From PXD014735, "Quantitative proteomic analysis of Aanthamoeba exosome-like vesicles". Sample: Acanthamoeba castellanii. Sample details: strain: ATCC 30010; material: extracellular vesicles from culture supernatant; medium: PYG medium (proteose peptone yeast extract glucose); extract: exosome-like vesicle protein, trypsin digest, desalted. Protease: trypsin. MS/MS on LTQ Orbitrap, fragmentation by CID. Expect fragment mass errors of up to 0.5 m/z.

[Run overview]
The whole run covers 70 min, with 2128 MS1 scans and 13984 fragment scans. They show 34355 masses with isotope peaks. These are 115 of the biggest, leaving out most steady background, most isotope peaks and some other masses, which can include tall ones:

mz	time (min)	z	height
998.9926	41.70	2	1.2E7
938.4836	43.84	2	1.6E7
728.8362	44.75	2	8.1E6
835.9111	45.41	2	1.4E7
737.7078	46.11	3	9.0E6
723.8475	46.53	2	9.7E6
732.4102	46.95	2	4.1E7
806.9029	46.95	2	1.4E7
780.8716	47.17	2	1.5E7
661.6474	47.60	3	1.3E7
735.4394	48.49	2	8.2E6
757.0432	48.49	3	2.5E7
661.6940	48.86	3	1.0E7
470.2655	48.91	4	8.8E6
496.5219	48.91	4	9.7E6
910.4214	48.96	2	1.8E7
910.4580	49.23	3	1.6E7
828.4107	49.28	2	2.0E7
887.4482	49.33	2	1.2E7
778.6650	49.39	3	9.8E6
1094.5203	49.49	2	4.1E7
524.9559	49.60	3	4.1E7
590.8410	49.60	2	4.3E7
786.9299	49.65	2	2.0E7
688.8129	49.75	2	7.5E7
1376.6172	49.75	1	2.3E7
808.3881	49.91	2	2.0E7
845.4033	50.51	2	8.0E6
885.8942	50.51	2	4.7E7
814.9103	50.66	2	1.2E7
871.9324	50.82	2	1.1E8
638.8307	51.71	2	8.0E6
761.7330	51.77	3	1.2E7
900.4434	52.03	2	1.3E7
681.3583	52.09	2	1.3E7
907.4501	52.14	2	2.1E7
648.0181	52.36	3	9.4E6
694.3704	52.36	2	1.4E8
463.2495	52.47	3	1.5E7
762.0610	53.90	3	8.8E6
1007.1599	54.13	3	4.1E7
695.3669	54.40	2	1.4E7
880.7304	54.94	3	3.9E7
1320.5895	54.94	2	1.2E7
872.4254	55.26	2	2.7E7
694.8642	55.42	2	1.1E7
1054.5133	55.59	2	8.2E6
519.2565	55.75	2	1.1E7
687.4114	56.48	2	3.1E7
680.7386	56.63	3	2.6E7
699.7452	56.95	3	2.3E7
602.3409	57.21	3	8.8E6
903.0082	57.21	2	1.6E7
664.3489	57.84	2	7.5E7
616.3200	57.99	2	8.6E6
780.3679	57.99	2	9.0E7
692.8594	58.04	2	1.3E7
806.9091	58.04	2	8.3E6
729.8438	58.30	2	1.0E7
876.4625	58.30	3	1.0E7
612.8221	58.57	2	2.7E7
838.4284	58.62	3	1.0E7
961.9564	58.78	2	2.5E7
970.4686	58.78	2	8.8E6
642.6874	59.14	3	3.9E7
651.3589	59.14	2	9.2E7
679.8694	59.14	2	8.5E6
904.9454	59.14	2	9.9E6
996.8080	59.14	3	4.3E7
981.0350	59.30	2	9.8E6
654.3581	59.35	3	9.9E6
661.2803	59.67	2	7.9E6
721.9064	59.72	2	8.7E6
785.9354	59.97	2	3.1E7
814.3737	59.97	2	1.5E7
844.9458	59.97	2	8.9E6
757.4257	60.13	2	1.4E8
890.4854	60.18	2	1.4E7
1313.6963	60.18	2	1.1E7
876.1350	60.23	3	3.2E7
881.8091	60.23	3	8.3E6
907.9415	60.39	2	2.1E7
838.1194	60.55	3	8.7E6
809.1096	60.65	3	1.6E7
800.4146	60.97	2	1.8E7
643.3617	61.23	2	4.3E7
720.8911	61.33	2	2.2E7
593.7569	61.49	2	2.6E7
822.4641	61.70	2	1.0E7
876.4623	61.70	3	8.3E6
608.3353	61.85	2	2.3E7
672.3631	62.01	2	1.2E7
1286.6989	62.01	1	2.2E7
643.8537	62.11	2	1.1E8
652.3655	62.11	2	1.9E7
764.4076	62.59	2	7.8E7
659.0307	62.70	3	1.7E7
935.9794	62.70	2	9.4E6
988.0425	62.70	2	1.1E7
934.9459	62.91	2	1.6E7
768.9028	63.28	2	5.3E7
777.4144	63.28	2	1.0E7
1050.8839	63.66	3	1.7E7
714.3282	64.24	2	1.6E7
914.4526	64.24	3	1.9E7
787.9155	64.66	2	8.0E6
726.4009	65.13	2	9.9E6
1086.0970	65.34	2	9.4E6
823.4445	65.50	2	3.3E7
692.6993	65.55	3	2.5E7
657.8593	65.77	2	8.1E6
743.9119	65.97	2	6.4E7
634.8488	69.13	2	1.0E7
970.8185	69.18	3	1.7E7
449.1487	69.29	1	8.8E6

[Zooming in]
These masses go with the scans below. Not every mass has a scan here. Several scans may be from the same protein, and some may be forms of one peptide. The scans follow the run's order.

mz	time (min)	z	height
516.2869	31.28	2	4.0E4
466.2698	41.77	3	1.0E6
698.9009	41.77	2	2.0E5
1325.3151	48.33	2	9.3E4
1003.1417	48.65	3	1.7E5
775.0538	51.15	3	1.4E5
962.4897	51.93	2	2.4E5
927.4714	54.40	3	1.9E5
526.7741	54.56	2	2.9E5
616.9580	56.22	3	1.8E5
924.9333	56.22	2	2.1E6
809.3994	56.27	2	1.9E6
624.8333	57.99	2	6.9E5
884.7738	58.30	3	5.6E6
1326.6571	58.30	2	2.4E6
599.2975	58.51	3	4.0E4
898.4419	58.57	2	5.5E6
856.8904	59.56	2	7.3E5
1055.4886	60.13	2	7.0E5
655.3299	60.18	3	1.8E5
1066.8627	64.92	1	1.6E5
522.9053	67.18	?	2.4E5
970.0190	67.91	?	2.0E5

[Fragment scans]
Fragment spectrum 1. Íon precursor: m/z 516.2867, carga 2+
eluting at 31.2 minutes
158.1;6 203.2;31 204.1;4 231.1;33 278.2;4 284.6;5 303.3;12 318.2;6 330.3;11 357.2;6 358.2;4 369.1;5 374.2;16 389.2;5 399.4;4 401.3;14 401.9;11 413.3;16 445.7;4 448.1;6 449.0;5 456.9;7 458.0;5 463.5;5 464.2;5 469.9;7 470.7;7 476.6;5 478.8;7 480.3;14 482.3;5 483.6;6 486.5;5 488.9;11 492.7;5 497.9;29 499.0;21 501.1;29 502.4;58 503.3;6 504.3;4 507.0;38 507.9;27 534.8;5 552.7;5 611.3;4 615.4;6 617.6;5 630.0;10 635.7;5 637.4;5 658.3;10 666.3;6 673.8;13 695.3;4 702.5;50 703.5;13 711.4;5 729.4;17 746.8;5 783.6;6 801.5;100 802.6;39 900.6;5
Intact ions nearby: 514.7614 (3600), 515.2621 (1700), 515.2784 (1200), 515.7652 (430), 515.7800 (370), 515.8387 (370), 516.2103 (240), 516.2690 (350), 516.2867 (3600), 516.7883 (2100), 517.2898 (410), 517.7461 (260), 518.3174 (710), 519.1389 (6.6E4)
Peaks accounted for:
303.3 → y(3)
374.2 → y(4)
502.4 → y(5)
615.4 → y(6)
702.5 → y(7)
801.5 → y(8)
401.3 → y(8)++
900.6 → y(9)
231.1 → b(2)
330.3 → b(3)
658.3 → b(6)
729.4 → b(7)
158.1 → y(1)-NH3
357.2 → y(4)-NH3
783.6 → y(8)-H2O
399.4 → b(4)-H2O
711.4 → b(7)-H2O
203.2 → a(2)
389.2 → a(4)
507.0 → prec-H2O++
503.3 → y(5) isotope
703.5 → y(7) isotope
802.6 → y(8) isotope
Top candidate: MVVSIQAGAR
Confidence: very strong, 99%
Lower-ranked matches: none
From: Myosin2 heavy chain, non muscle, putative (ACA1_326740, L8HMU1)

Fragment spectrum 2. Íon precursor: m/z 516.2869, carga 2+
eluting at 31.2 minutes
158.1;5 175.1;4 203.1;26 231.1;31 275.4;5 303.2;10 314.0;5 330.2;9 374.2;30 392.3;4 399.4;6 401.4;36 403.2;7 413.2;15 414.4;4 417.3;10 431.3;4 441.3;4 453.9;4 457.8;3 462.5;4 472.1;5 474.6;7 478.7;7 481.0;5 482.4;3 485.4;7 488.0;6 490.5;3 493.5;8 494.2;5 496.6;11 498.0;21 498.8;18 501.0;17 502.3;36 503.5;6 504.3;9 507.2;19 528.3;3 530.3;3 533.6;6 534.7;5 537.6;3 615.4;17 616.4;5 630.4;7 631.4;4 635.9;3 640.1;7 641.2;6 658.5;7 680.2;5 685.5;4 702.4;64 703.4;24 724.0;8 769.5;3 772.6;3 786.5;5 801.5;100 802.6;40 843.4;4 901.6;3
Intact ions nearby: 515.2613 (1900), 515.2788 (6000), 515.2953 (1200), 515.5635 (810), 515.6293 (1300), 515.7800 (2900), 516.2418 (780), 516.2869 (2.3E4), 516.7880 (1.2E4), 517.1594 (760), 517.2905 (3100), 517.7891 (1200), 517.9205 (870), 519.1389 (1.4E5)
Same precursor as scan 1 and at about the same time. The peaks in common include that scan's b(6), y(3), y(4), y(5), y(6), y(7), y(8) and y(8)++.
Peaks accounted for:
175.1 → y(1)
303.2 → y(3)
374.2 → y(4)
502.3 → y(5)
615.4 → y(6)
702.4 → y(7)
801.5 → y(8)
401.4 → y(8)++
231.1 → b(2)
330.2 → b(3)
417.3 → b(4)
530.3 → b(5)
658.5 → b(6)
786.5 → b(8)
158.1 → y(1)-NH3
685.5 → y(7)-NH3
769.5 → b(8)-NH3
203.1 → a(2)
630.4 → a(6)
507.2 → prec-H2O++
503.5 → y(5) isotope
616.4 → y(6) isotope
703.4 → y(7) isotope
802.6 → y(8) isotope
Top candidate: MVVSIQAGAR
Confidence: very strong, 99%
Lower-ranked matches: none
From: Myosin2 heavy chain, non muscle, putative (ACA1_326740, L8HMU1)

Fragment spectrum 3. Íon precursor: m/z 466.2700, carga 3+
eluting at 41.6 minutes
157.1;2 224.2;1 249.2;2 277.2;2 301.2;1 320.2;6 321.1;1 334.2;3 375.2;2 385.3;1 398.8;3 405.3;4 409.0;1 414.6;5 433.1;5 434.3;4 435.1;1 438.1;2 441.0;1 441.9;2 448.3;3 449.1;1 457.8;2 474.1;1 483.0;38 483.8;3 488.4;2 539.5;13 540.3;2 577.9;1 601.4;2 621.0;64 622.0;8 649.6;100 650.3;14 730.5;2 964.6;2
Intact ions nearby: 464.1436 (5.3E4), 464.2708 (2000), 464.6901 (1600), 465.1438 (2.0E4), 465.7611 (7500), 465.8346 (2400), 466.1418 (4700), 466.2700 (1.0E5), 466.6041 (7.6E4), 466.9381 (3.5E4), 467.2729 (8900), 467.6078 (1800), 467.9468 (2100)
Peaks accounted for:
488.4 → y(4)
730.5 → y(6)
964.6 → y(8)
483.0 → y(8)++
539.5 → y(9)++
621.0 → y(10)++
649.6 → y(11)++
157.1 → b(2)
320.2 → b(3)
433.1 → b(4)
334.2 → b(6)++
398.8 → b(7)++
405.3 → a(4)
Top candidate: VGYLPHEIIVTR
Confidence: very strong, 99%
Lower-ranked matches: none
From: Leucine-binding protein domain-containing protein (ACA1_109120, L8GCL7)

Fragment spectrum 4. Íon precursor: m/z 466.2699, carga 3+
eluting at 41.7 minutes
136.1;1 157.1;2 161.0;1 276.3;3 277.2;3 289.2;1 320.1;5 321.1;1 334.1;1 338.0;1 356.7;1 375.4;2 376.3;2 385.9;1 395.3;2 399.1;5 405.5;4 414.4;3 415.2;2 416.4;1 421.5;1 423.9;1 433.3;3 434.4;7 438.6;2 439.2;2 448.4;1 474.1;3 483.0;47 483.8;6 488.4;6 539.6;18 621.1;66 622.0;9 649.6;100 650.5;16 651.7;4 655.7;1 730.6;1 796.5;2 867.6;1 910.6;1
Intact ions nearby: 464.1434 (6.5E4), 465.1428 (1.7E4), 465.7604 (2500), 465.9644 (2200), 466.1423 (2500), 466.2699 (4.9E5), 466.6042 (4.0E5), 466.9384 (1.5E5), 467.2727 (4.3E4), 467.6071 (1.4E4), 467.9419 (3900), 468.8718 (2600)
Same precursor as scan 3 and at about the same time. Recurring here: scan 3's b(3), b(4), y(4), y(8)++, y(9)++, y(10)++ and y(11)++.
Peaks accounted for:
276.3 → y(2)
488.4 → y(4)
867.6 → y(7)
434.4 → y(7)++
483.0 → y(8)++
539.6 → y(9)++
621.1 → y(10)++
414.4 → y(10)+++
649.6 → y(11)++
320.1 → b(3)
433.3 → b(4)
796.5 → b(7)
474.1 → y(8)-H2O++
Top candidate: VGYLPHEIIVTR
Confidence: very strong, 99%
Lower-ranked matches: none
From: Leucine-binding protein domain-containing protein (ACA1_109120, L8GCL7)

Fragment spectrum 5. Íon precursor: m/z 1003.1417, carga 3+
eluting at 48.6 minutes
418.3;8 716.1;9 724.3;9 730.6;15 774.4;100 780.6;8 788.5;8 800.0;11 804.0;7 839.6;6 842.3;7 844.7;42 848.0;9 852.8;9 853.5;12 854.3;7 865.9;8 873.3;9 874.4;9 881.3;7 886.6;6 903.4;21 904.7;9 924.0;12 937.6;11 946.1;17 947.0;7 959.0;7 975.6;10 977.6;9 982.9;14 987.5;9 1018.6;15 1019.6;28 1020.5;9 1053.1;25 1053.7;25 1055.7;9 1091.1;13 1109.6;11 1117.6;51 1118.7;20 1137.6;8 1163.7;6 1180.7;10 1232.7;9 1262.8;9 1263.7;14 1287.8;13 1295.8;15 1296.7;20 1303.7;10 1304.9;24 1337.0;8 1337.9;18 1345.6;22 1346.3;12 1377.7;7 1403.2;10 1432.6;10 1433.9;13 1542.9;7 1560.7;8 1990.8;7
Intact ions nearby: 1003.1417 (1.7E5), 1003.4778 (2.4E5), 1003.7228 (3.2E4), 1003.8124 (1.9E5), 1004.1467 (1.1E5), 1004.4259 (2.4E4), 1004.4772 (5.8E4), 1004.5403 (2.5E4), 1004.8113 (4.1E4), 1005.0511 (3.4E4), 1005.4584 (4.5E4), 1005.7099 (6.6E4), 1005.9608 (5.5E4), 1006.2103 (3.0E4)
Peaks accounted for:
418.3 → y(4)
774.4 → y(7)
903.4 → y(8)
1018.6 → y(9)
1303.7 → y(11)
1432.6 → y(12)
1560.7 → y(14)
873.3 → y(16)++
1163.7 → b(11)
1262.8 → b(12)
724.3 → b(14)++
788.5 → b(16)++
852.8 → b(17)++
946.1 → b(18)++
1053.1 → b(20)++
1295.8 → b(24)++
1345.6 → b(25)++
886.6 → y(8)-NH3
1542.9 → y(14)-H2O
1117.6 → y(10) or b(21)++
Top candidate: VTSHPAVQDDLVNAGAEWVDEPC[+57.0215]VVDGK
Confidence: strong, 90%
Lower-ranked matches: none
From: Intracellular protease, PfpI family protein (ACA1_337990, L8GCZ7)

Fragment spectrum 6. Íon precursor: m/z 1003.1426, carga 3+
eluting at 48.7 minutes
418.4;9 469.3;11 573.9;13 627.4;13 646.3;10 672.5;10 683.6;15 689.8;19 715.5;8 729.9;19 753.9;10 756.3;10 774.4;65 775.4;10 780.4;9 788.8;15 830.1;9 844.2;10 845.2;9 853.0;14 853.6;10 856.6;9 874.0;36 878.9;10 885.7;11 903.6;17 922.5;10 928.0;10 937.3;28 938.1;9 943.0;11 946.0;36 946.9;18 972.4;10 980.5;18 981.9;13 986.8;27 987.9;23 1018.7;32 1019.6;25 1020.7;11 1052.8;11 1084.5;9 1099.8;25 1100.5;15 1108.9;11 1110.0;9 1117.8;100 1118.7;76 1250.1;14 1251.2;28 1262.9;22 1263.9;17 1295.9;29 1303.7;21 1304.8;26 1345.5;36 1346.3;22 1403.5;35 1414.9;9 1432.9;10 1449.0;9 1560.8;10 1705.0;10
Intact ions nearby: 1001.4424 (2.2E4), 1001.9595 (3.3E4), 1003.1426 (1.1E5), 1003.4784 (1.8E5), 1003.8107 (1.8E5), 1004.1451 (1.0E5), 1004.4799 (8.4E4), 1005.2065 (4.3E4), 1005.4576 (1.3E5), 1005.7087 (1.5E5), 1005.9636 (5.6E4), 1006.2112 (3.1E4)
Same precursor as scan 5 and at about the same time. Shared peaks include that scan's b(25)++, y(4), y(7), y(8), y(9), y(11), y(12) and y(14).
Peaks accounted for:
418.4 → y(4)
774.4 → y(7)
903.6 → y(8)
1018.7 → y(9)
1303.7 → y(11)
1432.9 → y(12)
1560.8 → y(14)
1262.9 → b(12)
788.8 → b(16)++
1705.0 → b(17)
853.0 → b(17)++
946.0 → b(18)++
1295.9 → b(24)++
1345.5 → b(25)++
885.7 → y(8)-H2O
1099.8 → y(10)-H2O
1414.9 → y(12)-H2O
844.2 → b(17)-H2O++
986.8 → b(19)-H2O++
1108.9 → b(21)-H2O++
1117.8 → y(10) or b(21)++
775.4 → y(7) isotope
1019.6 → y(9) isotope
1263.9 → b(12) isotope
Top candidate: VTSHPAVQDDLVNAGAEWVDEPC[+57.0215]VVDGK
Confidence: strong, 90%
Lower-ranked matches: none
From: Intracellular protease, PfpI family protein (ACA1_337990, L8GCZ7)

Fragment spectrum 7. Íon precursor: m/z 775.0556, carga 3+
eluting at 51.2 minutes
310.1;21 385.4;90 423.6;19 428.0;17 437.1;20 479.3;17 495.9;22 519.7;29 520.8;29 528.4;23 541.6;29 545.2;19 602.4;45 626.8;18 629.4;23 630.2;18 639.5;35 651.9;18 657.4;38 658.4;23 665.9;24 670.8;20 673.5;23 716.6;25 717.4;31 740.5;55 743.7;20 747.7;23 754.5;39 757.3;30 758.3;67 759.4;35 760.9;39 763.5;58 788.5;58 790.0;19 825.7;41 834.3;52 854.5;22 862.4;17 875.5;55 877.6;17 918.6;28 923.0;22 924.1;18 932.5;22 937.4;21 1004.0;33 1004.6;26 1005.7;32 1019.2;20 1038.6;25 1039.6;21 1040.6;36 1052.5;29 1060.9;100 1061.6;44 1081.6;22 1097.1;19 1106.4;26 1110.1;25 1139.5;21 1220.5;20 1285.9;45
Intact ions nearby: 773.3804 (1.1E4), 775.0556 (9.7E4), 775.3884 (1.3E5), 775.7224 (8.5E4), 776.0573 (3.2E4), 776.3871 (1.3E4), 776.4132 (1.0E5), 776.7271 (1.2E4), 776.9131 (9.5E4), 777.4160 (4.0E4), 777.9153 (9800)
Peaks accounted for:
545.2 → y(5)
602.4 → y(6)
717.4 → y(7)
788.5 → y(8)
875.5 → y(9)
1038.6 → y(10)
834.3 → y(17)++
528.4 → b(5)
657.4 → b(6)
754.5 → b(7)
1081.6 → b(11)
541.6 → b(11)++
1004.0 → b(20)++
1060.9 → b(21)++
629.4 → a(6)
Top candidate: LLTAEEPGGNVGFYSADGDLLGK
Confidence: very strong, 99%
Lower-ranked matches: none
From: Leucine-binding protein domain-containing protein (ACA1_109120, L8GCL7)

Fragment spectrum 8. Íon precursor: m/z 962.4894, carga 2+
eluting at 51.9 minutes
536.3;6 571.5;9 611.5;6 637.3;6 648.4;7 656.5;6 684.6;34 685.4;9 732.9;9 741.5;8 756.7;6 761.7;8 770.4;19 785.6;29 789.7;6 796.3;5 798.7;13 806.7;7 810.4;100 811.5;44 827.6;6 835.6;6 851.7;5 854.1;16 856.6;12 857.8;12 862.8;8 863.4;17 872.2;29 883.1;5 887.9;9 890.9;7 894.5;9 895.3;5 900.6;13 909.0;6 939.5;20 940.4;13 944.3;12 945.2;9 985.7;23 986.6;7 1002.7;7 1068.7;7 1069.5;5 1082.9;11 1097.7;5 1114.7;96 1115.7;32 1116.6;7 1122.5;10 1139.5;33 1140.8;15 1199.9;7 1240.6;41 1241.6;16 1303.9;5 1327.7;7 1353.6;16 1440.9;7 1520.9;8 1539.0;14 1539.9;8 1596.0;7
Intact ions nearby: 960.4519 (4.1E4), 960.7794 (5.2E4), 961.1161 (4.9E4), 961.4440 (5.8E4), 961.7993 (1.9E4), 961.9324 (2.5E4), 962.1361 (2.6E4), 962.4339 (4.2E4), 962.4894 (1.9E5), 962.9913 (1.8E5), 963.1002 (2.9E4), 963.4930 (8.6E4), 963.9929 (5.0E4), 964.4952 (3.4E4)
Peaks accounted for:
810.4 → y(8)
939.5 → y(9)
1068.7 → y(10)
1139.5 → y(11)
1240.6 → y(12)
1353.6 → y(13)
571.5 → b(5)
684.6 → b(6)
785.6 → b(7)
856.6 → b(8)
985.7 → b(9)
1114.7 → b(10)
1539.0 → b(15)
1596.0 → b(16)
798.7 → b(16)++
872.2 → b(17)++
1122.5 → y(11)-NH3
1097.7 → b(10)-NH3
1520.9 → b(15)-H2O
685.4 → b(6) isotope
811.5 → y(8) isotope
940.4 → y(9) isotope
986.6 → b(9) isotope
1069.5 → y(10) isotope
1115.7 → b(10) isotope
1241.6 → y(12) isotope
1539.9 → b(15) isotope
Top candidate: KESLLLTAEEPGGNVGFY
Confidence: very strong, 99%
Lower-ranked matches: none
From: Leucine-binding protein domain-containing protein (ACA1_109120, L8GCL7)

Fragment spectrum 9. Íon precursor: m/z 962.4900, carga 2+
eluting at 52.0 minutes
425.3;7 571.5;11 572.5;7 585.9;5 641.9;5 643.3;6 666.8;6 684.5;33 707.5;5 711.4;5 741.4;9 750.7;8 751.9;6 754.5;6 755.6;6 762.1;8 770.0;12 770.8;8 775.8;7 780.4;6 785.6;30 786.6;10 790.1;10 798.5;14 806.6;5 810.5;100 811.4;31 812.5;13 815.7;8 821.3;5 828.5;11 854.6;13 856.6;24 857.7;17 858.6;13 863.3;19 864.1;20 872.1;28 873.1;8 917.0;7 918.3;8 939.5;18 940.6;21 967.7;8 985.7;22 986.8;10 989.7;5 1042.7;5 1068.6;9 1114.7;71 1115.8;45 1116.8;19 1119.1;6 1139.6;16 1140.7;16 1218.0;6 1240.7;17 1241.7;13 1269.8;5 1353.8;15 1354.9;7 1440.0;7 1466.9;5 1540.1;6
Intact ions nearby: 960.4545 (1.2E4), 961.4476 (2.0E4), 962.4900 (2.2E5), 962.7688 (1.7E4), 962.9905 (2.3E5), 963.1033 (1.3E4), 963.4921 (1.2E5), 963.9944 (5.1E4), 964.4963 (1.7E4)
The same precursor as scan 8 and at about the same time. The peaks in common include scan 8's b(16)++, b(17)++, y(8), y(9), y(10), y(11), y(12) and y(13).
Peaks accounted for:
810.5 → y(8)
939.5 → y(9)
1068.6 → y(10)
1139.6 → y(11)
1240.7 → y(12)
1353.8 → y(13)
1466.9 → y(14)
571.5 → b(5)
684.5 → b(6)
785.6 → b(7)
856.6 → b(8)
985.7 → b(9)
1114.7 → b(10)
1440.0 → b(14)
770.0 → b(15)++
798.5 → b(16)++
872.1 → b(17)++
967.7 → b(9)-H2O
786.6 → b(7) isotope
811.4 → y(8) isotope
857.7 → b(8) isotope
986.8 → b(9) isotope
1115.8 → b(10) isotope
1241.7 → y(12) isotope
1354.9 → y(13) isotope
Top candidate: KESLLLTAEEPGGNVGFY
Confidence: very strong, 99%
Lower-ranked matches: none
From: Leucine-binding protein domain-containing protein (ACA1_109120, L8GCL7)

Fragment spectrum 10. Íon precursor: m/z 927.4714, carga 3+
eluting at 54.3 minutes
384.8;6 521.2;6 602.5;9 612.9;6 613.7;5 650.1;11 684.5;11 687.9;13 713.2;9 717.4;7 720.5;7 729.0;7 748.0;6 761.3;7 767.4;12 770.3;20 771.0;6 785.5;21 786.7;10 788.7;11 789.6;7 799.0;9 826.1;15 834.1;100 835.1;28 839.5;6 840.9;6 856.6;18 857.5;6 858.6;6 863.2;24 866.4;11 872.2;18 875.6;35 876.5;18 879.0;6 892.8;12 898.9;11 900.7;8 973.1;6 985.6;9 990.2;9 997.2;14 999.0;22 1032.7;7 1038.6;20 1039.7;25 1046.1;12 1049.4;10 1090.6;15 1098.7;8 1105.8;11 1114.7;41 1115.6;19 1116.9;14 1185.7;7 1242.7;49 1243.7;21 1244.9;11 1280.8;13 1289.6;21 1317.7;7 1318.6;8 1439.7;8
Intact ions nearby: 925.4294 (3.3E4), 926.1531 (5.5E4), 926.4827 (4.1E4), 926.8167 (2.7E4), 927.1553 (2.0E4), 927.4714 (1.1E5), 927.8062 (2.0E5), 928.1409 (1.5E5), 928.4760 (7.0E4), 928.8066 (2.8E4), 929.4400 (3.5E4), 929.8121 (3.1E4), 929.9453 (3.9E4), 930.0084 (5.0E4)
Against scan 7, this peptide measures about 457.25 Da heavier. The peaks in common include scan 7's y(6), y(7), y(9), y(10) and y(17)++. Shifted by that mass, divided by the ion's charge: scan 7's b(5) to 985.6 (b(9) here), b(6) to 1114.7 (b(10) here), b(11)++ to 770.3 (b(15)++ here), b(21)++ to 1289.6 (b(25)++ here).
Peaks accounted for:
602.5 → y(6)
717.4 → y(7)
875.6 → y(9)
1038.6 → y(10)
1185.7 → y(11)
1242.7 → y(12)
834.1 → y(17)++
898.9 → y(18)++
999.0 → y(20)++
1049.4 → y(21)++
1105.8 → y(22)++
684.5 → b(6)
856.6 → b(8)
985.6 → b(9)
1114.7 → b(10)
1439.7 → b(14)
720.5 → b(14)++
770.3 → b(15)++
872.2 → b(17)++
997.2 → b(19)++
1032.7 → b(20)++
1289.6 → b(25)++
748.0 → y(15)-H2O++
839.5 → b(8)-NH3
863.2 → b(17)-H2O++
785.5 → y(16)++ or b(7)
876.5 → y(9) isotope
1115.6 → b(10) isotope
1243.7 → y(12) isotope
Top candidate: KESLLLTAEEPGGNVGFYSADGDLLGK
Confidence: very strong, 99%
Lower-ranked matches: none
From: Leucine-binding protein domain-containing protein (ACA1_109120, L8GCL7)

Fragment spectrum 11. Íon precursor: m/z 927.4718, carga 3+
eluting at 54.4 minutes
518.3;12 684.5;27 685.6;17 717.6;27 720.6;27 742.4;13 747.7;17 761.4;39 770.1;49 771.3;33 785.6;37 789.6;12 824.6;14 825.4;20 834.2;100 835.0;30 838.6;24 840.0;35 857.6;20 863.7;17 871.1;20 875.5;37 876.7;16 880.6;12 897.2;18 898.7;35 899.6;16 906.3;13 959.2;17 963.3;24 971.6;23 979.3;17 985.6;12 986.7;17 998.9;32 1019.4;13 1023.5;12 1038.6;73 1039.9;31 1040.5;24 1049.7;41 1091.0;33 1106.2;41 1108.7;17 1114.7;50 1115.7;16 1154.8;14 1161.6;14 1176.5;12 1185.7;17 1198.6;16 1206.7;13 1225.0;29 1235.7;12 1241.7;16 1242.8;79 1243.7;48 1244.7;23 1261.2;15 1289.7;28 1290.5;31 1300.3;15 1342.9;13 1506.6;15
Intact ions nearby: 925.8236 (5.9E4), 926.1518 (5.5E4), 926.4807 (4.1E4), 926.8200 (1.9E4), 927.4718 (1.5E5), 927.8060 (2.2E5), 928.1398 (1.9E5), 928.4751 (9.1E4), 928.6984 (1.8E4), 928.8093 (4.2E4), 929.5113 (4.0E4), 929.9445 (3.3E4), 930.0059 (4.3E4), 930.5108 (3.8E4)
Same precursor as scan 10 and at about the same time. Shared peaks include scan 10's y(7), y(9), y(10), y(11), y(12), y(17)++, y(18)++ and y(20)++.
Peaks accounted for:
717.6 → y(7)
875.5 → y(9)
1038.6 → y(10)
1185.7 → y(11)
1242.8 → y(12)
834.2 → y(17)++
898.7 → y(18)++
963.3 → y(19)++
998.9 → y(20)++
684.5 → b(6)
985.6 → b(9)
1114.7 → b(10)
720.6 → b(14)++
770.1 → b(15)++
838.6 → b(8)-H2O
789.6 → b(16)-H2O++
785.6 → b(7) or y(16)++
1115.7 → b(10) isotope
1243.7 → y(12) isotope
Top candidate: KESLLLTAEEPGGNVGFYSADGDLLGK
Confidence: very strong, 99%
Lower-ranked matches: none
From: Leucine-binding protein domain-containing protein (ACA1_109120, L8GCL7)

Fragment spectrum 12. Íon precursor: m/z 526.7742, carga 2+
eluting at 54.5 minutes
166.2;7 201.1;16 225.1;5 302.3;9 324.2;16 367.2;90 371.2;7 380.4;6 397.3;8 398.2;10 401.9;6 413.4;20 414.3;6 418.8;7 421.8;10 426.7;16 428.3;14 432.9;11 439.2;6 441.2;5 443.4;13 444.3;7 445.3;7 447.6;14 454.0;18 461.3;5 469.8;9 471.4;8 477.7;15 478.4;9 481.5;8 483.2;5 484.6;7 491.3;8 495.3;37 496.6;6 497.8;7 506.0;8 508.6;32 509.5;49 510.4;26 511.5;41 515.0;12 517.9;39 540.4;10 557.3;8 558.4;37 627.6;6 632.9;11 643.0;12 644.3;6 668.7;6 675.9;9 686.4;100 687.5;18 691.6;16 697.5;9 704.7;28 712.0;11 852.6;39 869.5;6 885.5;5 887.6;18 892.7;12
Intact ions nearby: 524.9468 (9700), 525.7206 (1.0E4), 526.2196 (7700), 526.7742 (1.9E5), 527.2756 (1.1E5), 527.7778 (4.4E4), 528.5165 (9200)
Peaks accounted for:
166.2 → y(1)
367.2 → y(3)
495.3 → y(4)
852.6 → y(7)
201.1 → b(2)
445.3 → b(4)
558.4 → b(5)
686.4 → b(6)
887.6 → b(8)
540.4 → b(5)-H2O
869.5 → b(8)-H2O
517.9 → prec-H2O++
687.5 → b(6) isotope
Top candidate: TVPFLQSNF
Confidence: very strong, 99%
Lower-ranked matches: none
From: Carboxylic ester hydrolase (ACA1_183640, L8H9L6)

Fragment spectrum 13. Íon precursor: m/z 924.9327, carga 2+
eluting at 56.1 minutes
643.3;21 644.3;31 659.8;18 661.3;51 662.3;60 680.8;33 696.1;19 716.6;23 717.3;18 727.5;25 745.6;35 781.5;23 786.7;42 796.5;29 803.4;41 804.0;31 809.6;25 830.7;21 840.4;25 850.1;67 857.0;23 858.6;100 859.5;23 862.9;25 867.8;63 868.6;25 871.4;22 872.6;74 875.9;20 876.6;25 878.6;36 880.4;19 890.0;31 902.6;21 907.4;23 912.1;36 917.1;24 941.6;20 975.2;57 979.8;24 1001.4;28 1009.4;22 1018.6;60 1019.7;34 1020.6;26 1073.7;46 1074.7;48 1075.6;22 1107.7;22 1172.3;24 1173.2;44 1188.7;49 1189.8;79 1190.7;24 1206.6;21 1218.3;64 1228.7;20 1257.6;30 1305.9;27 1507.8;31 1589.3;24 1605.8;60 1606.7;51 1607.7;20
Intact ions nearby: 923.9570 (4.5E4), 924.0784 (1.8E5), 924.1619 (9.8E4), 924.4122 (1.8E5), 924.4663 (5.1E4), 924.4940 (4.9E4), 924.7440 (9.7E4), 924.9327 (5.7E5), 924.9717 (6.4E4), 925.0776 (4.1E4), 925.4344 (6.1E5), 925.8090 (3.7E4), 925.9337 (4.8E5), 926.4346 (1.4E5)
Peaks accounted for:
1188.7 → y(11)
661.3 → b(5)
871.4 → b(7)
1018.6 → b(8)
1206.6 → b(10)
1605.8 → b(14)
727.5 → y(7)-NH3
644.3 → b(5)-NH3
1001.4 → b(8)-NH3
643.3 → y(6) or b(5)-H2O
1019.7 → b(8) isotope
1606.7 → b(14) isotope
Top candidate: C[+57.0215]ANWEPIFSTNSVVQP
Confidence: moderate, 80%
Lower-ranked matches: none
From: Carboxylic ester hydrolase (ACA1_183640, L8H9L6), if the peptide is right

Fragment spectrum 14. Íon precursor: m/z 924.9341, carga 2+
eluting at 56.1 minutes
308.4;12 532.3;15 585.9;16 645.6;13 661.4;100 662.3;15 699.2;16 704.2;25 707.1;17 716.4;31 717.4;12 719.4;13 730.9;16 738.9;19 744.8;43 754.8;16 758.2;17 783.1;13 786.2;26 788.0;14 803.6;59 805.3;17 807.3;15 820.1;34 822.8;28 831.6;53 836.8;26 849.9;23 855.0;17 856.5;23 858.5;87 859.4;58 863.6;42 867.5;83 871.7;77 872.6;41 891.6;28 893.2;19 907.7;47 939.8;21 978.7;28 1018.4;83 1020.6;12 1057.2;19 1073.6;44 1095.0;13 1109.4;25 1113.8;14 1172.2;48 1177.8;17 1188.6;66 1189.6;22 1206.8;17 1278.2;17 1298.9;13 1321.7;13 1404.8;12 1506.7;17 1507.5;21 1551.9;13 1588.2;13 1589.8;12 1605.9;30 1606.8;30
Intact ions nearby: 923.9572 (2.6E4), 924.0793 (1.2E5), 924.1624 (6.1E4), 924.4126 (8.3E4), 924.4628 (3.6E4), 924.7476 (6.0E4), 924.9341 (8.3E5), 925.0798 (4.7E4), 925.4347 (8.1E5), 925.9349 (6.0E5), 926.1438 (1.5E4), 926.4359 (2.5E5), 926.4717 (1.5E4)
Peaks accounted for:
831.6 → y(8)
978.7 → y(9)
1188.6 → y(11)
532.3 → b(4)
661.4 → b(5)
871.7 → b(7)
1018.4 → b(8)
1206.8 → b(10)
1506.7 → b(13)
1605.9 → b(14)
662.3 → b(5) isotope
872.6 → b(7) isotope
1606.8 → b(14) isotope
Top candidate: C[+57.0215]ANWEPIFSTNSVVQP
Confidence: very strong, 99%
Lower-ranked matches: none
From: Carboxylic ester hydrolase (ACA1_183640, L8H9L6)

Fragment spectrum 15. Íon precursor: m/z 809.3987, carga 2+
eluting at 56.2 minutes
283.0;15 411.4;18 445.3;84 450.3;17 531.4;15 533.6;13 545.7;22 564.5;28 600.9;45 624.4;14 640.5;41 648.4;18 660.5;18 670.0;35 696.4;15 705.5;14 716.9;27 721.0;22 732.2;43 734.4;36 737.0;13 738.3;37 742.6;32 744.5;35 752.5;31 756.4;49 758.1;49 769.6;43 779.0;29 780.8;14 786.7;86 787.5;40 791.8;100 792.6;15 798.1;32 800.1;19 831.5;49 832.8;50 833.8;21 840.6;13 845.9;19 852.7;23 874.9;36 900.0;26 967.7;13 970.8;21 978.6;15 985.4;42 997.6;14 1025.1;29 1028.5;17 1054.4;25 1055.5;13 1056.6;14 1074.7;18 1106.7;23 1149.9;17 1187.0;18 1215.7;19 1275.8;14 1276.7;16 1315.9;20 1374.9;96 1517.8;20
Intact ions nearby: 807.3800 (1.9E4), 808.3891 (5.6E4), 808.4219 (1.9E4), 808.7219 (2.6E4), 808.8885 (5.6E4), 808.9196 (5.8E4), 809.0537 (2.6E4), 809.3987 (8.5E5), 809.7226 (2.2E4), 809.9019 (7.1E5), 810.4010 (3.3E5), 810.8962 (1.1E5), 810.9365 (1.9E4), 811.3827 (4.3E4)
Peaks accounted for:
744.5 → y(7)
831.5 → y(8)
978.6 → y(9)
640.5 → b(5)
1275.8 → b(11)
1374.9 → b(12)
1074.7 → y(10)-NH3
769.6 → b(6)-H2O
Top candidate: NWEPIFSTNSVVQP
Confidence: weak, 40%
Lower-ranked matches: none
From: Carboxylic ester hydrolase (ACA1_183640, L8H9L6), if the peptide is right

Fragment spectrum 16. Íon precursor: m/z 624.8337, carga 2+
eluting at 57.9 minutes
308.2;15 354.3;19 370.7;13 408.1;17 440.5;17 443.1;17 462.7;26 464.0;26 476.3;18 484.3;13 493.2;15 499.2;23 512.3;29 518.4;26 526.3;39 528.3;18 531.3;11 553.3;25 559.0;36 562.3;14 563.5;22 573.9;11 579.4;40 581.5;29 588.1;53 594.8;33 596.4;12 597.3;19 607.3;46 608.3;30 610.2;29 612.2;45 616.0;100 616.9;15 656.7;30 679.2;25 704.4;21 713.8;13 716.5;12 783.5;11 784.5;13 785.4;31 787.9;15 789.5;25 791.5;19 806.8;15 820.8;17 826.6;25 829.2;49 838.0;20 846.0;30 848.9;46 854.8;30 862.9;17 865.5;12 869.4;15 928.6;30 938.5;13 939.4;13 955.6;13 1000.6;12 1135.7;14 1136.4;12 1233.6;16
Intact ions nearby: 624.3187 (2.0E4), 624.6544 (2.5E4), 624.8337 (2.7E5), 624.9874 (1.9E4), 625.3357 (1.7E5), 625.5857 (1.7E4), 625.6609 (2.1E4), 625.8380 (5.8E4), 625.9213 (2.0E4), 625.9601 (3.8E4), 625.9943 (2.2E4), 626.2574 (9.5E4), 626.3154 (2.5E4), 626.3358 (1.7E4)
Peaks accounted for: nothing assigned
Top candidate: no confident match

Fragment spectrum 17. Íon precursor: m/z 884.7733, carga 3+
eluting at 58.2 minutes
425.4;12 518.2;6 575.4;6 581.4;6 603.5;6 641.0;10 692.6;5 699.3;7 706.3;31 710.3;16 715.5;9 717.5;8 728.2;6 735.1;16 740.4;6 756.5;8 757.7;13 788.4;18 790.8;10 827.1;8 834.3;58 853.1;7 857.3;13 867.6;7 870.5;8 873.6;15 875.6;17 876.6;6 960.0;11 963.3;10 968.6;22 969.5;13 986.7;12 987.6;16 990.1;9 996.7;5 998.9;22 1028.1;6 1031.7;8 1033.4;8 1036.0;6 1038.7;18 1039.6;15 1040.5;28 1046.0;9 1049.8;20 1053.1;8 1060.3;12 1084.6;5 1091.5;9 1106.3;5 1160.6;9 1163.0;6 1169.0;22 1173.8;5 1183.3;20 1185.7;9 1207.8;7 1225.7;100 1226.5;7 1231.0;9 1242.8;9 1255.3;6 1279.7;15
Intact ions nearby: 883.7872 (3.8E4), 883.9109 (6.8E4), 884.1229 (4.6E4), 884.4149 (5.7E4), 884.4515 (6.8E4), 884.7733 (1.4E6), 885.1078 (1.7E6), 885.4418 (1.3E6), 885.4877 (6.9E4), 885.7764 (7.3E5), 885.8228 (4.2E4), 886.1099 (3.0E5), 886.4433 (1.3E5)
Relative to scan 10, the neutral mass is about 128.09 Da lighter. The peaks in common include scan 10's y(7), y(9), y(10), y(11), y(12), y(17)++ and y(20)++. Shifted by that mass, divided by the ion's charge: scan 10's b(10) to 986.7 (b(9) here), b(15)++ to 706.3 (b(14)++ here).
Peaks accounted for:
717.5 → y(7)
788.4 → y(8)
875.6 → y(9)
1038.7 → y(10)
1185.7 → y(11)
1242.8 → y(12)
834.3 → y(17)++
963.3 → y(19)++
998.9 → y(20)++
986.7 → b(9)
706.3 → b(14)++
1169.0 → b(23)++
425.4 → b(4)-H2O
968.6 → b(19)++ or b(9)-H2O
876.6 → y(9) isotope
Top candidate: ESLLLTAEEPGGNVGFYSADGDLLGK
Confidence: strong, 90%
Lower-ranked matches: none
From: Leucine-binding protein domain-containing protein (ACA1_109120, L8GCL7)

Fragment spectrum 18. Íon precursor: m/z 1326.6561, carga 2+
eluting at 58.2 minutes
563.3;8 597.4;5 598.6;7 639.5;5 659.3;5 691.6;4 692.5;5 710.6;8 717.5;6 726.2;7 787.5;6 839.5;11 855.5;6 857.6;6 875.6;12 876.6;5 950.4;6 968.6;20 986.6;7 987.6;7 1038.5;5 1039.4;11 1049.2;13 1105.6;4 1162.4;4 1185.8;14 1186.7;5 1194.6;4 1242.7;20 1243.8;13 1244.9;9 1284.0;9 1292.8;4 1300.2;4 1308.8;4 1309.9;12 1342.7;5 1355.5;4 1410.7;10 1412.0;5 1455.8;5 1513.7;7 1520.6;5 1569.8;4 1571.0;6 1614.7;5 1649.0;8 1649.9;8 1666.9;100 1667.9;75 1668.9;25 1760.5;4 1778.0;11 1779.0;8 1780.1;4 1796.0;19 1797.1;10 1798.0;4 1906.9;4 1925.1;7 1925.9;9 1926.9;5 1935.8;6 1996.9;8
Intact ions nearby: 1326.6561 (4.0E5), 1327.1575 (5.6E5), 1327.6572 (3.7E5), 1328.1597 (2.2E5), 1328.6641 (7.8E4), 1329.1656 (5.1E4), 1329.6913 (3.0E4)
The same neutral mass as scan 17, in a different charge state and at about the same time. The peaks in common include scan 17's b(9), y(7), y(9), y(10), y(11) and y(12).
Peaks accounted for:
717.5 → y(7)
875.6 → y(9)
1038.5 → y(10)
1185.8 → y(11)
1242.7 → y(12)
1455.8 → y(14)
1569.8 → y(16)
1666.9 → y(17)
1796.0 → y(18)
1925.1 → y(19)
1049.2 → y(21)++
1105.6 → y(22)++
1162.4 → y(23)++
986.6 → b(9)
1410.7 → b(14)
1778.0 → b(17)
1649.0 → y(17)-H2O
639.5 → b(6)-H2O
710.6 → b(7)-H2O
839.5 → b(8)-H2O
968.6 → b(9)-H2O
876.6 → y(9) isotope
1186.7 → y(11) isotope
1243.8 → y(12) isotope
1667.9 → y(17) isotope
1779.0 → b(17) isotope
1797.1 → y(18) isotope
1925.9 → y(19) isotope
Top candidate: ESLLLTAEEPGGNVGFYSADGDLLGK
Confidence: very strong, 99%
Lower-ranked matches: none
From: Leucine-binding protein domain-containing protein (ACA1_109120, L8GCL7)

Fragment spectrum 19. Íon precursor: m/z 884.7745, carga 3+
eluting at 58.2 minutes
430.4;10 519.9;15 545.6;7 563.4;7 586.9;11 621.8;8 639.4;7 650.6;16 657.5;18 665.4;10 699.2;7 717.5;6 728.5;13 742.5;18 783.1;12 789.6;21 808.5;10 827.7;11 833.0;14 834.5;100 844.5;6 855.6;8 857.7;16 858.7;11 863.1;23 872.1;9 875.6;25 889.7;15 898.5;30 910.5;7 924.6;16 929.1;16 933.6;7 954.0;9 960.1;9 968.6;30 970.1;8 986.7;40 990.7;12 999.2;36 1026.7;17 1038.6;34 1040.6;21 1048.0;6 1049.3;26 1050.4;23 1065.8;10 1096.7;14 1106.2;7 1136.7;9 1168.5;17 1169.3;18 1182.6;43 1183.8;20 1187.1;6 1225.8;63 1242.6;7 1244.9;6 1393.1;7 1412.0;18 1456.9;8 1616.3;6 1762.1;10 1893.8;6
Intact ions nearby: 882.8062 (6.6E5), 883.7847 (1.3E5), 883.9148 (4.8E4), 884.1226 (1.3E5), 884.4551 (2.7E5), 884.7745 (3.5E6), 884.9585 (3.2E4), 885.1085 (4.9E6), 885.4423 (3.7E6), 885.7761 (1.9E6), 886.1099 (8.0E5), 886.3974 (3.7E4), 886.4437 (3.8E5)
The same precursor as scan 17 and at about the same time. The peaks in common include scan 17's b(9), y(7), y(9), y(10) and y(12).
Peaks accounted for:
430.4 → y(4)
545.6 → y(5)
717.5 → y(7)
875.6 → y(9)
1038.6 → y(10)
519.9 → y(10)++
1242.6 → y(12)
898.5 → y(18)++
1049.3 → y(21)++
657.5 → b(6)
857.7 → b(8)
986.7 → b(9)
968.6 → b(19)++
1096.7 → y(22)-H2O++
639.4 → b(6)-H2O
1244.9 → b(25)-H2O++
728.5 → b(7) or y(14)++
889.7 → b(17)++ or y(18)-H2O++
858.7 → b(8) isotope
Top candidate: ESLLLTAEEPGGNVGFYSADGDLLGK
Confidence: strong, 90%
Lower-ranked matches: none
From: Leucine-binding protein domain-containing protein (ACA1_109120, L8GCL7)

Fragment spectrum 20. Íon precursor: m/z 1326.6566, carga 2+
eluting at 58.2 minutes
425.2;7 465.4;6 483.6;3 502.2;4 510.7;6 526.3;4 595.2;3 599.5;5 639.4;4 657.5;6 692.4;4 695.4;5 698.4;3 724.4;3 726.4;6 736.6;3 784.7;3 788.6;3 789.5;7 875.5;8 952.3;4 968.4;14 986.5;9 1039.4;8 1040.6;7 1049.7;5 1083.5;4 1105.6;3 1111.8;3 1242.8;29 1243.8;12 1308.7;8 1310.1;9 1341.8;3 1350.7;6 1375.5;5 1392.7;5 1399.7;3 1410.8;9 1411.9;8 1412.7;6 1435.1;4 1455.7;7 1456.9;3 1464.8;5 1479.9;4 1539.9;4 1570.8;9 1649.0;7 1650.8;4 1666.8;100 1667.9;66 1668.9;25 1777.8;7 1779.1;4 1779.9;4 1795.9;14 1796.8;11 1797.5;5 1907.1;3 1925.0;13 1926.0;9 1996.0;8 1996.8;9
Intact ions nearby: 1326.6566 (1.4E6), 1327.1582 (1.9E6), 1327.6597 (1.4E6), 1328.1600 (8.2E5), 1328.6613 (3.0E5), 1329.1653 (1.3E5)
The same neutral mass as scan 17, in a different charge state and at about the same time. Recurring here: scan 17's b(9), y(8), y(9) and y(12).
Peaks accounted for:
788.6 → y(8)
875.5 → y(9)
1242.8 → y(12)
1341.8 → y(13)
1455.7 → y(14)
1666.8 → y(17)
1795.9 → y(18)
1925.0 → y(19)
1996.0 → y(20)
1105.6 → y(22)++
657.5 → b(6)
986.5 → b(9)
1083.5 → b(10)
1410.8 → b(14)
1649.0 → y(17)-H2O
1907.1 → y(19)-H2O
425.2 → b(4)-H2O
639.4 → b(6)-H2O
968.4 → b(9)-H2O
1392.7 → b(14)-H2O
1243.8 → y(12) isotope
1411.9 → b(14) isotope
1667.9 → y(17) isotope
1796.8 → y(18) isotope
1926.0 → y(19) isotope
1996.8 → y(20) isotope
Top candidate: ESLLLTAEEPGGNVGFYSADGDLLGK
Confidence: strong, 90%
Lower-ranked matches: none
From: Leucine-binding protein domain-containing protein (ACA1_109120, L8GCL7)

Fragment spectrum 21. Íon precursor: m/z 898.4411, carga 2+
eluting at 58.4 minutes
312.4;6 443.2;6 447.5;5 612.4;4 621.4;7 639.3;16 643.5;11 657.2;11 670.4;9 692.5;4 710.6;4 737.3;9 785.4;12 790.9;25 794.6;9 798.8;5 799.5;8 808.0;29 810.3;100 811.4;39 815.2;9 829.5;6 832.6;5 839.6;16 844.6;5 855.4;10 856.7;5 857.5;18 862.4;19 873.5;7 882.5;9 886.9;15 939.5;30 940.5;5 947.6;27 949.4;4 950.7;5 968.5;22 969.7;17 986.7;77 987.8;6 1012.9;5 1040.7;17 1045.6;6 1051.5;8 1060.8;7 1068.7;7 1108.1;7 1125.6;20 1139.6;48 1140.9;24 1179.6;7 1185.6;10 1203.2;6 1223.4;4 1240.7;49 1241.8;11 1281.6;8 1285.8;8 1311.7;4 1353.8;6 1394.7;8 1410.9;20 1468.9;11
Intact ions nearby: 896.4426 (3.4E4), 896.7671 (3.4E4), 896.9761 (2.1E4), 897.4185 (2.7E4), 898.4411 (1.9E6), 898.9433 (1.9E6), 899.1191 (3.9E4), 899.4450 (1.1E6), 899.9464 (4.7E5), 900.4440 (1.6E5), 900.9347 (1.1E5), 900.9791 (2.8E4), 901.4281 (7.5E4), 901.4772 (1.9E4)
Compared with scan 8, the neutral mass is about 128.10 Da lighter. Shared peaks include scan 8's y(8), y(9), y(10), y(11), y(12) and y(13). Shifted by that mass: scan 8's b(5) to 443.2 (b(4) here), b(9) to 857.5 (b(8) here), b(10) to 986.7 (b(9) here), b(15) to 1410.9 (b(14) here).
Peaks accounted for:
810.3 → y(8)
939.5 → y(9)
1068.7 → y(10)
1139.6 → y(11)
1240.7 → y(12)
1353.8 → y(13)
443.2 → b(4)
857.5 → b(8)
986.7 → b(9)
1311.7 → b(13)
1410.9 → b(14)
1051.5 → y(10)-NH3
312.4 → b(3)-H2O
710.6 → b(7)-H2O
839.6 → b(8)-H2O
968.5 → b(9)-H2O
1179.6 → b(12)-H2O
829.5 → a(8)
639.3 → y(6)-NH3 or b(6)-H2O
811.4 → y(8) isotope
940.5 → y(9) isotope
987.8 → b(9) isotope
1241.8 → y(12) isotope
Top candidate: ESLLLTAEEPGGNVGFY
Confidence: very strong, 99%
Lower-ranked matches: none
From: Leucine-binding protein domain-containing protein (ACA1_109120, L8GCL7)

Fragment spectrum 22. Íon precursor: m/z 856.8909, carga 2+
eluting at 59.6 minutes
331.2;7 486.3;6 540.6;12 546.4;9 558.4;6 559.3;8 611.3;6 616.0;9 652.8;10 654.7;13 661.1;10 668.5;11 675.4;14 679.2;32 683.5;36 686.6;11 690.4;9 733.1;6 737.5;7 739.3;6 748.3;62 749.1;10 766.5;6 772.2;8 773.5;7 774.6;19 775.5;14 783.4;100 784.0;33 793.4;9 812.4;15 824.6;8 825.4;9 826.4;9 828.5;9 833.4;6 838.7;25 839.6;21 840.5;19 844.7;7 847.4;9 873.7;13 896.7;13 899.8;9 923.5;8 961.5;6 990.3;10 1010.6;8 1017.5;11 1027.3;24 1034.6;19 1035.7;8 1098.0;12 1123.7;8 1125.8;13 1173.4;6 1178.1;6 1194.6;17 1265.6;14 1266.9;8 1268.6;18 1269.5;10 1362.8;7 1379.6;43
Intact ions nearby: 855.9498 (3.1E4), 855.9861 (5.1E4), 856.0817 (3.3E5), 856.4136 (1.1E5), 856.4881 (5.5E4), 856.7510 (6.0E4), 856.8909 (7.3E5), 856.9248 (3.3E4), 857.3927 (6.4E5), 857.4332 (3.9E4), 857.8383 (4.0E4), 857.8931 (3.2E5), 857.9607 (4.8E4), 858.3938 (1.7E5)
Compared with scan 12, the neutral mass is about 660.23 Da heavier. The peaks in common include scan 12's b(5). Shifted by that mass: that scan's y(1) to 826.4 (y(6) here), y(3) to 1027.3 (y(8) here).
Peaks accounted for:
679.2 → y(5)
826.4 → y(6)
1027.3 → y(8)
1268.6 → y(10)
558.4 → b(5)
773.5 → b(7)
1034.6 → b(9)
1194.6 → b(10)
1265.6 → b(11)
1379.6 → b(12)
668.5 → b(6)-H2O
1017.5 → b(9)-NH3
1362.8 → b(12)-NH3
1035.7 → b(9) isotope
1269.5 → y(10) isotope
Top candidate: TVPFLQSNFC[+57.0215]ANWE
Confidence: very strong, 99%
Lower-ranked matches: none
From: Carboxylic ester hydrolase (ACA1_183640, L8H9L6)

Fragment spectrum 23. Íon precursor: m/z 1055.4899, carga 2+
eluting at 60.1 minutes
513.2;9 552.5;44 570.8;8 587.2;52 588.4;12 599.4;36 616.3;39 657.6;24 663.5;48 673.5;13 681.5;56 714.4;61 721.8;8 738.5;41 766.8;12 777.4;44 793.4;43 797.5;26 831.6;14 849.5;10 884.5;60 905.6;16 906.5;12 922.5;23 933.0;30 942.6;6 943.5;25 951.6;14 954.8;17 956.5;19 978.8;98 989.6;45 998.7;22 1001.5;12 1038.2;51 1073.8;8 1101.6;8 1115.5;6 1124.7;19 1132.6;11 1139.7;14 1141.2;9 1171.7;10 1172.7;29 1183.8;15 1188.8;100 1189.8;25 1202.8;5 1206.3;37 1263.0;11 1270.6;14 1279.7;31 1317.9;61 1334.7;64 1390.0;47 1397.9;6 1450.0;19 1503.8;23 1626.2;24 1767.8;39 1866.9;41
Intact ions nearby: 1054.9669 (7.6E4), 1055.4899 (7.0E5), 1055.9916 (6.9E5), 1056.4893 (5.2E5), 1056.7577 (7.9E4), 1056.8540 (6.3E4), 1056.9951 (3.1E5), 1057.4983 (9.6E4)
Against scan 14, this peptide measures about 261.11 Da heavier. Shared peaks include that scan's y(8) and y(11). Moved by the same mass: that scan's b(4) to 793.4 (b(6) here), b(5) to 922.5 (b(7) here), b(7) to 1132.6 (b(9) here), b(8) to 1279.7 (b(10) here), b(13) to 1767.8 (b(15) here).
Peaks accounted for:
831.6 → y(8)
1188.8 → y(11)
1317.9 → y(12)
1503.8 → y(13)
793.4 → b(6)
922.5 → b(7)
1132.6 → b(9)
1279.7 → b(10)
1767.8 → b(15)
1866.9 → b(16)
1073.8 → y(10)-H2O
1171.7 → y(11)-NH3
905.6 → b(7)-NH3
1001.5 → b(8)-H2O
1115.5 → b(9)-NH3
906.5 → b(7)-NH3 isotope
1189.8 → y(11) isotope
Top candidate: NFC[+57.0215]ANWEPIFSTNSVVQP
Confidence: strong, 90%
Lower-ranked matches: none
From: Carboxylic ester hydrolase (ACA1_183640, L8H9L6)

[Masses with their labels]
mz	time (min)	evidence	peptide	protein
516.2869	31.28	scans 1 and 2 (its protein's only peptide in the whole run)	MVVSIQAGAR	Myosin2 heavy chain, non muscle, putative (L8HMU1) (rests on one peptide)
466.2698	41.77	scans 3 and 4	VGYLPHEIIVTR	Leucine-binding protein domain-containing protein (L8GCL7)
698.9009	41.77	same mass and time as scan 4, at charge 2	VGYLPHEIIVTR	Leucine-binding protein domain-containing protein (L8GCL7)
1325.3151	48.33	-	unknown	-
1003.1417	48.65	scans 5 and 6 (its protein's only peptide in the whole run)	VTSHPAVQDDLVNAGAEWVDEPC[+57.0215]VVDGK	Intracellular protease, PfpI family protein (L8GCZ7) (rests on one peptide)
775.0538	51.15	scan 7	LLTAEEPGGNVGFYSADGDLLGK	Leucine-binding protein domain-containing protein (L8GCL7)
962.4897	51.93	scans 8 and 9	KESLLLTAEEPGGNVGFY	Leucine-binding protein domain-containing protein (L8GCL7)
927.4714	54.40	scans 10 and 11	KESLLLTAEEPGGNVGFYSADGDLLGK	Leucine-binding protein domain-containing protein (L8GCL7)
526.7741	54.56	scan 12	TVPFLQSNF	Carboxylic ester hydrolase (L8H9L6)
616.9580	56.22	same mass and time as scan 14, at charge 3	C[+57.0215]ANWEPIFSTNSVVQP	Carboxylic ester hydrolase (L8H9L6)
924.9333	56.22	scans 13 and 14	C[+57.0215]ANWEPIFSTNSVVQP	Carboxylic ester hydrolase (L8H9L6)
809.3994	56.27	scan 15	NWEPIFSTNSVVQP (only a guess)	Carboxylic ester hydrolase (L8H9L6), if the peptide is right
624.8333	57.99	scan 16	unknown	-
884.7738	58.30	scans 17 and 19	ESLLLTAEEPGGNVGFYSADGDLLGK	Leucine-binding protein domain-containing protein (L8GCL7)
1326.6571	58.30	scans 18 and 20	ESLLLTAEEPGGNVGFYSADGDLLGK	Leucine-binding protein domain-containing protein (L8GCL7)
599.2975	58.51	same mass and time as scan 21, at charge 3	ESLLLTAEEPGGNVGFY	Leucine-binding protein domain-containing protein (L8GCL7)
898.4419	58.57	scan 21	ESLLLTAEEPGGNVGFY	Leucine-binding protein domain-containing protein (L8GCL7)
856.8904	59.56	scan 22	TVPFLQSNFC[+57.0215]ANWE	Carboxylic ester hydrolase (L8H9L6)
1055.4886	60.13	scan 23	NFC[+57.0215]ANWEPIFSTNSVVQP	Carboxylic ester hydrolase (L8H9L6)
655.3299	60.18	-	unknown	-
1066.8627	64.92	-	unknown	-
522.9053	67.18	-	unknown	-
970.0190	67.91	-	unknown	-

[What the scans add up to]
- Scans 3, 4, 7, 8, 9, 10, 11, 17, 18, 19, 20 and 21: 6 peptides of Leucine-binding protein domain-containing protein (ACA1_109120, L8GCL7). These scans cover residues 26-52 and 55-66 of its 601 residues.
- Scans 12, 14, 22 and 23: 4 peptides of Carboxylic ester hydrolase (ACA1_183640, L8H9L6). These scans cover residues 501-525 of its 525 residues. Scans 13 and 15 may belong here too.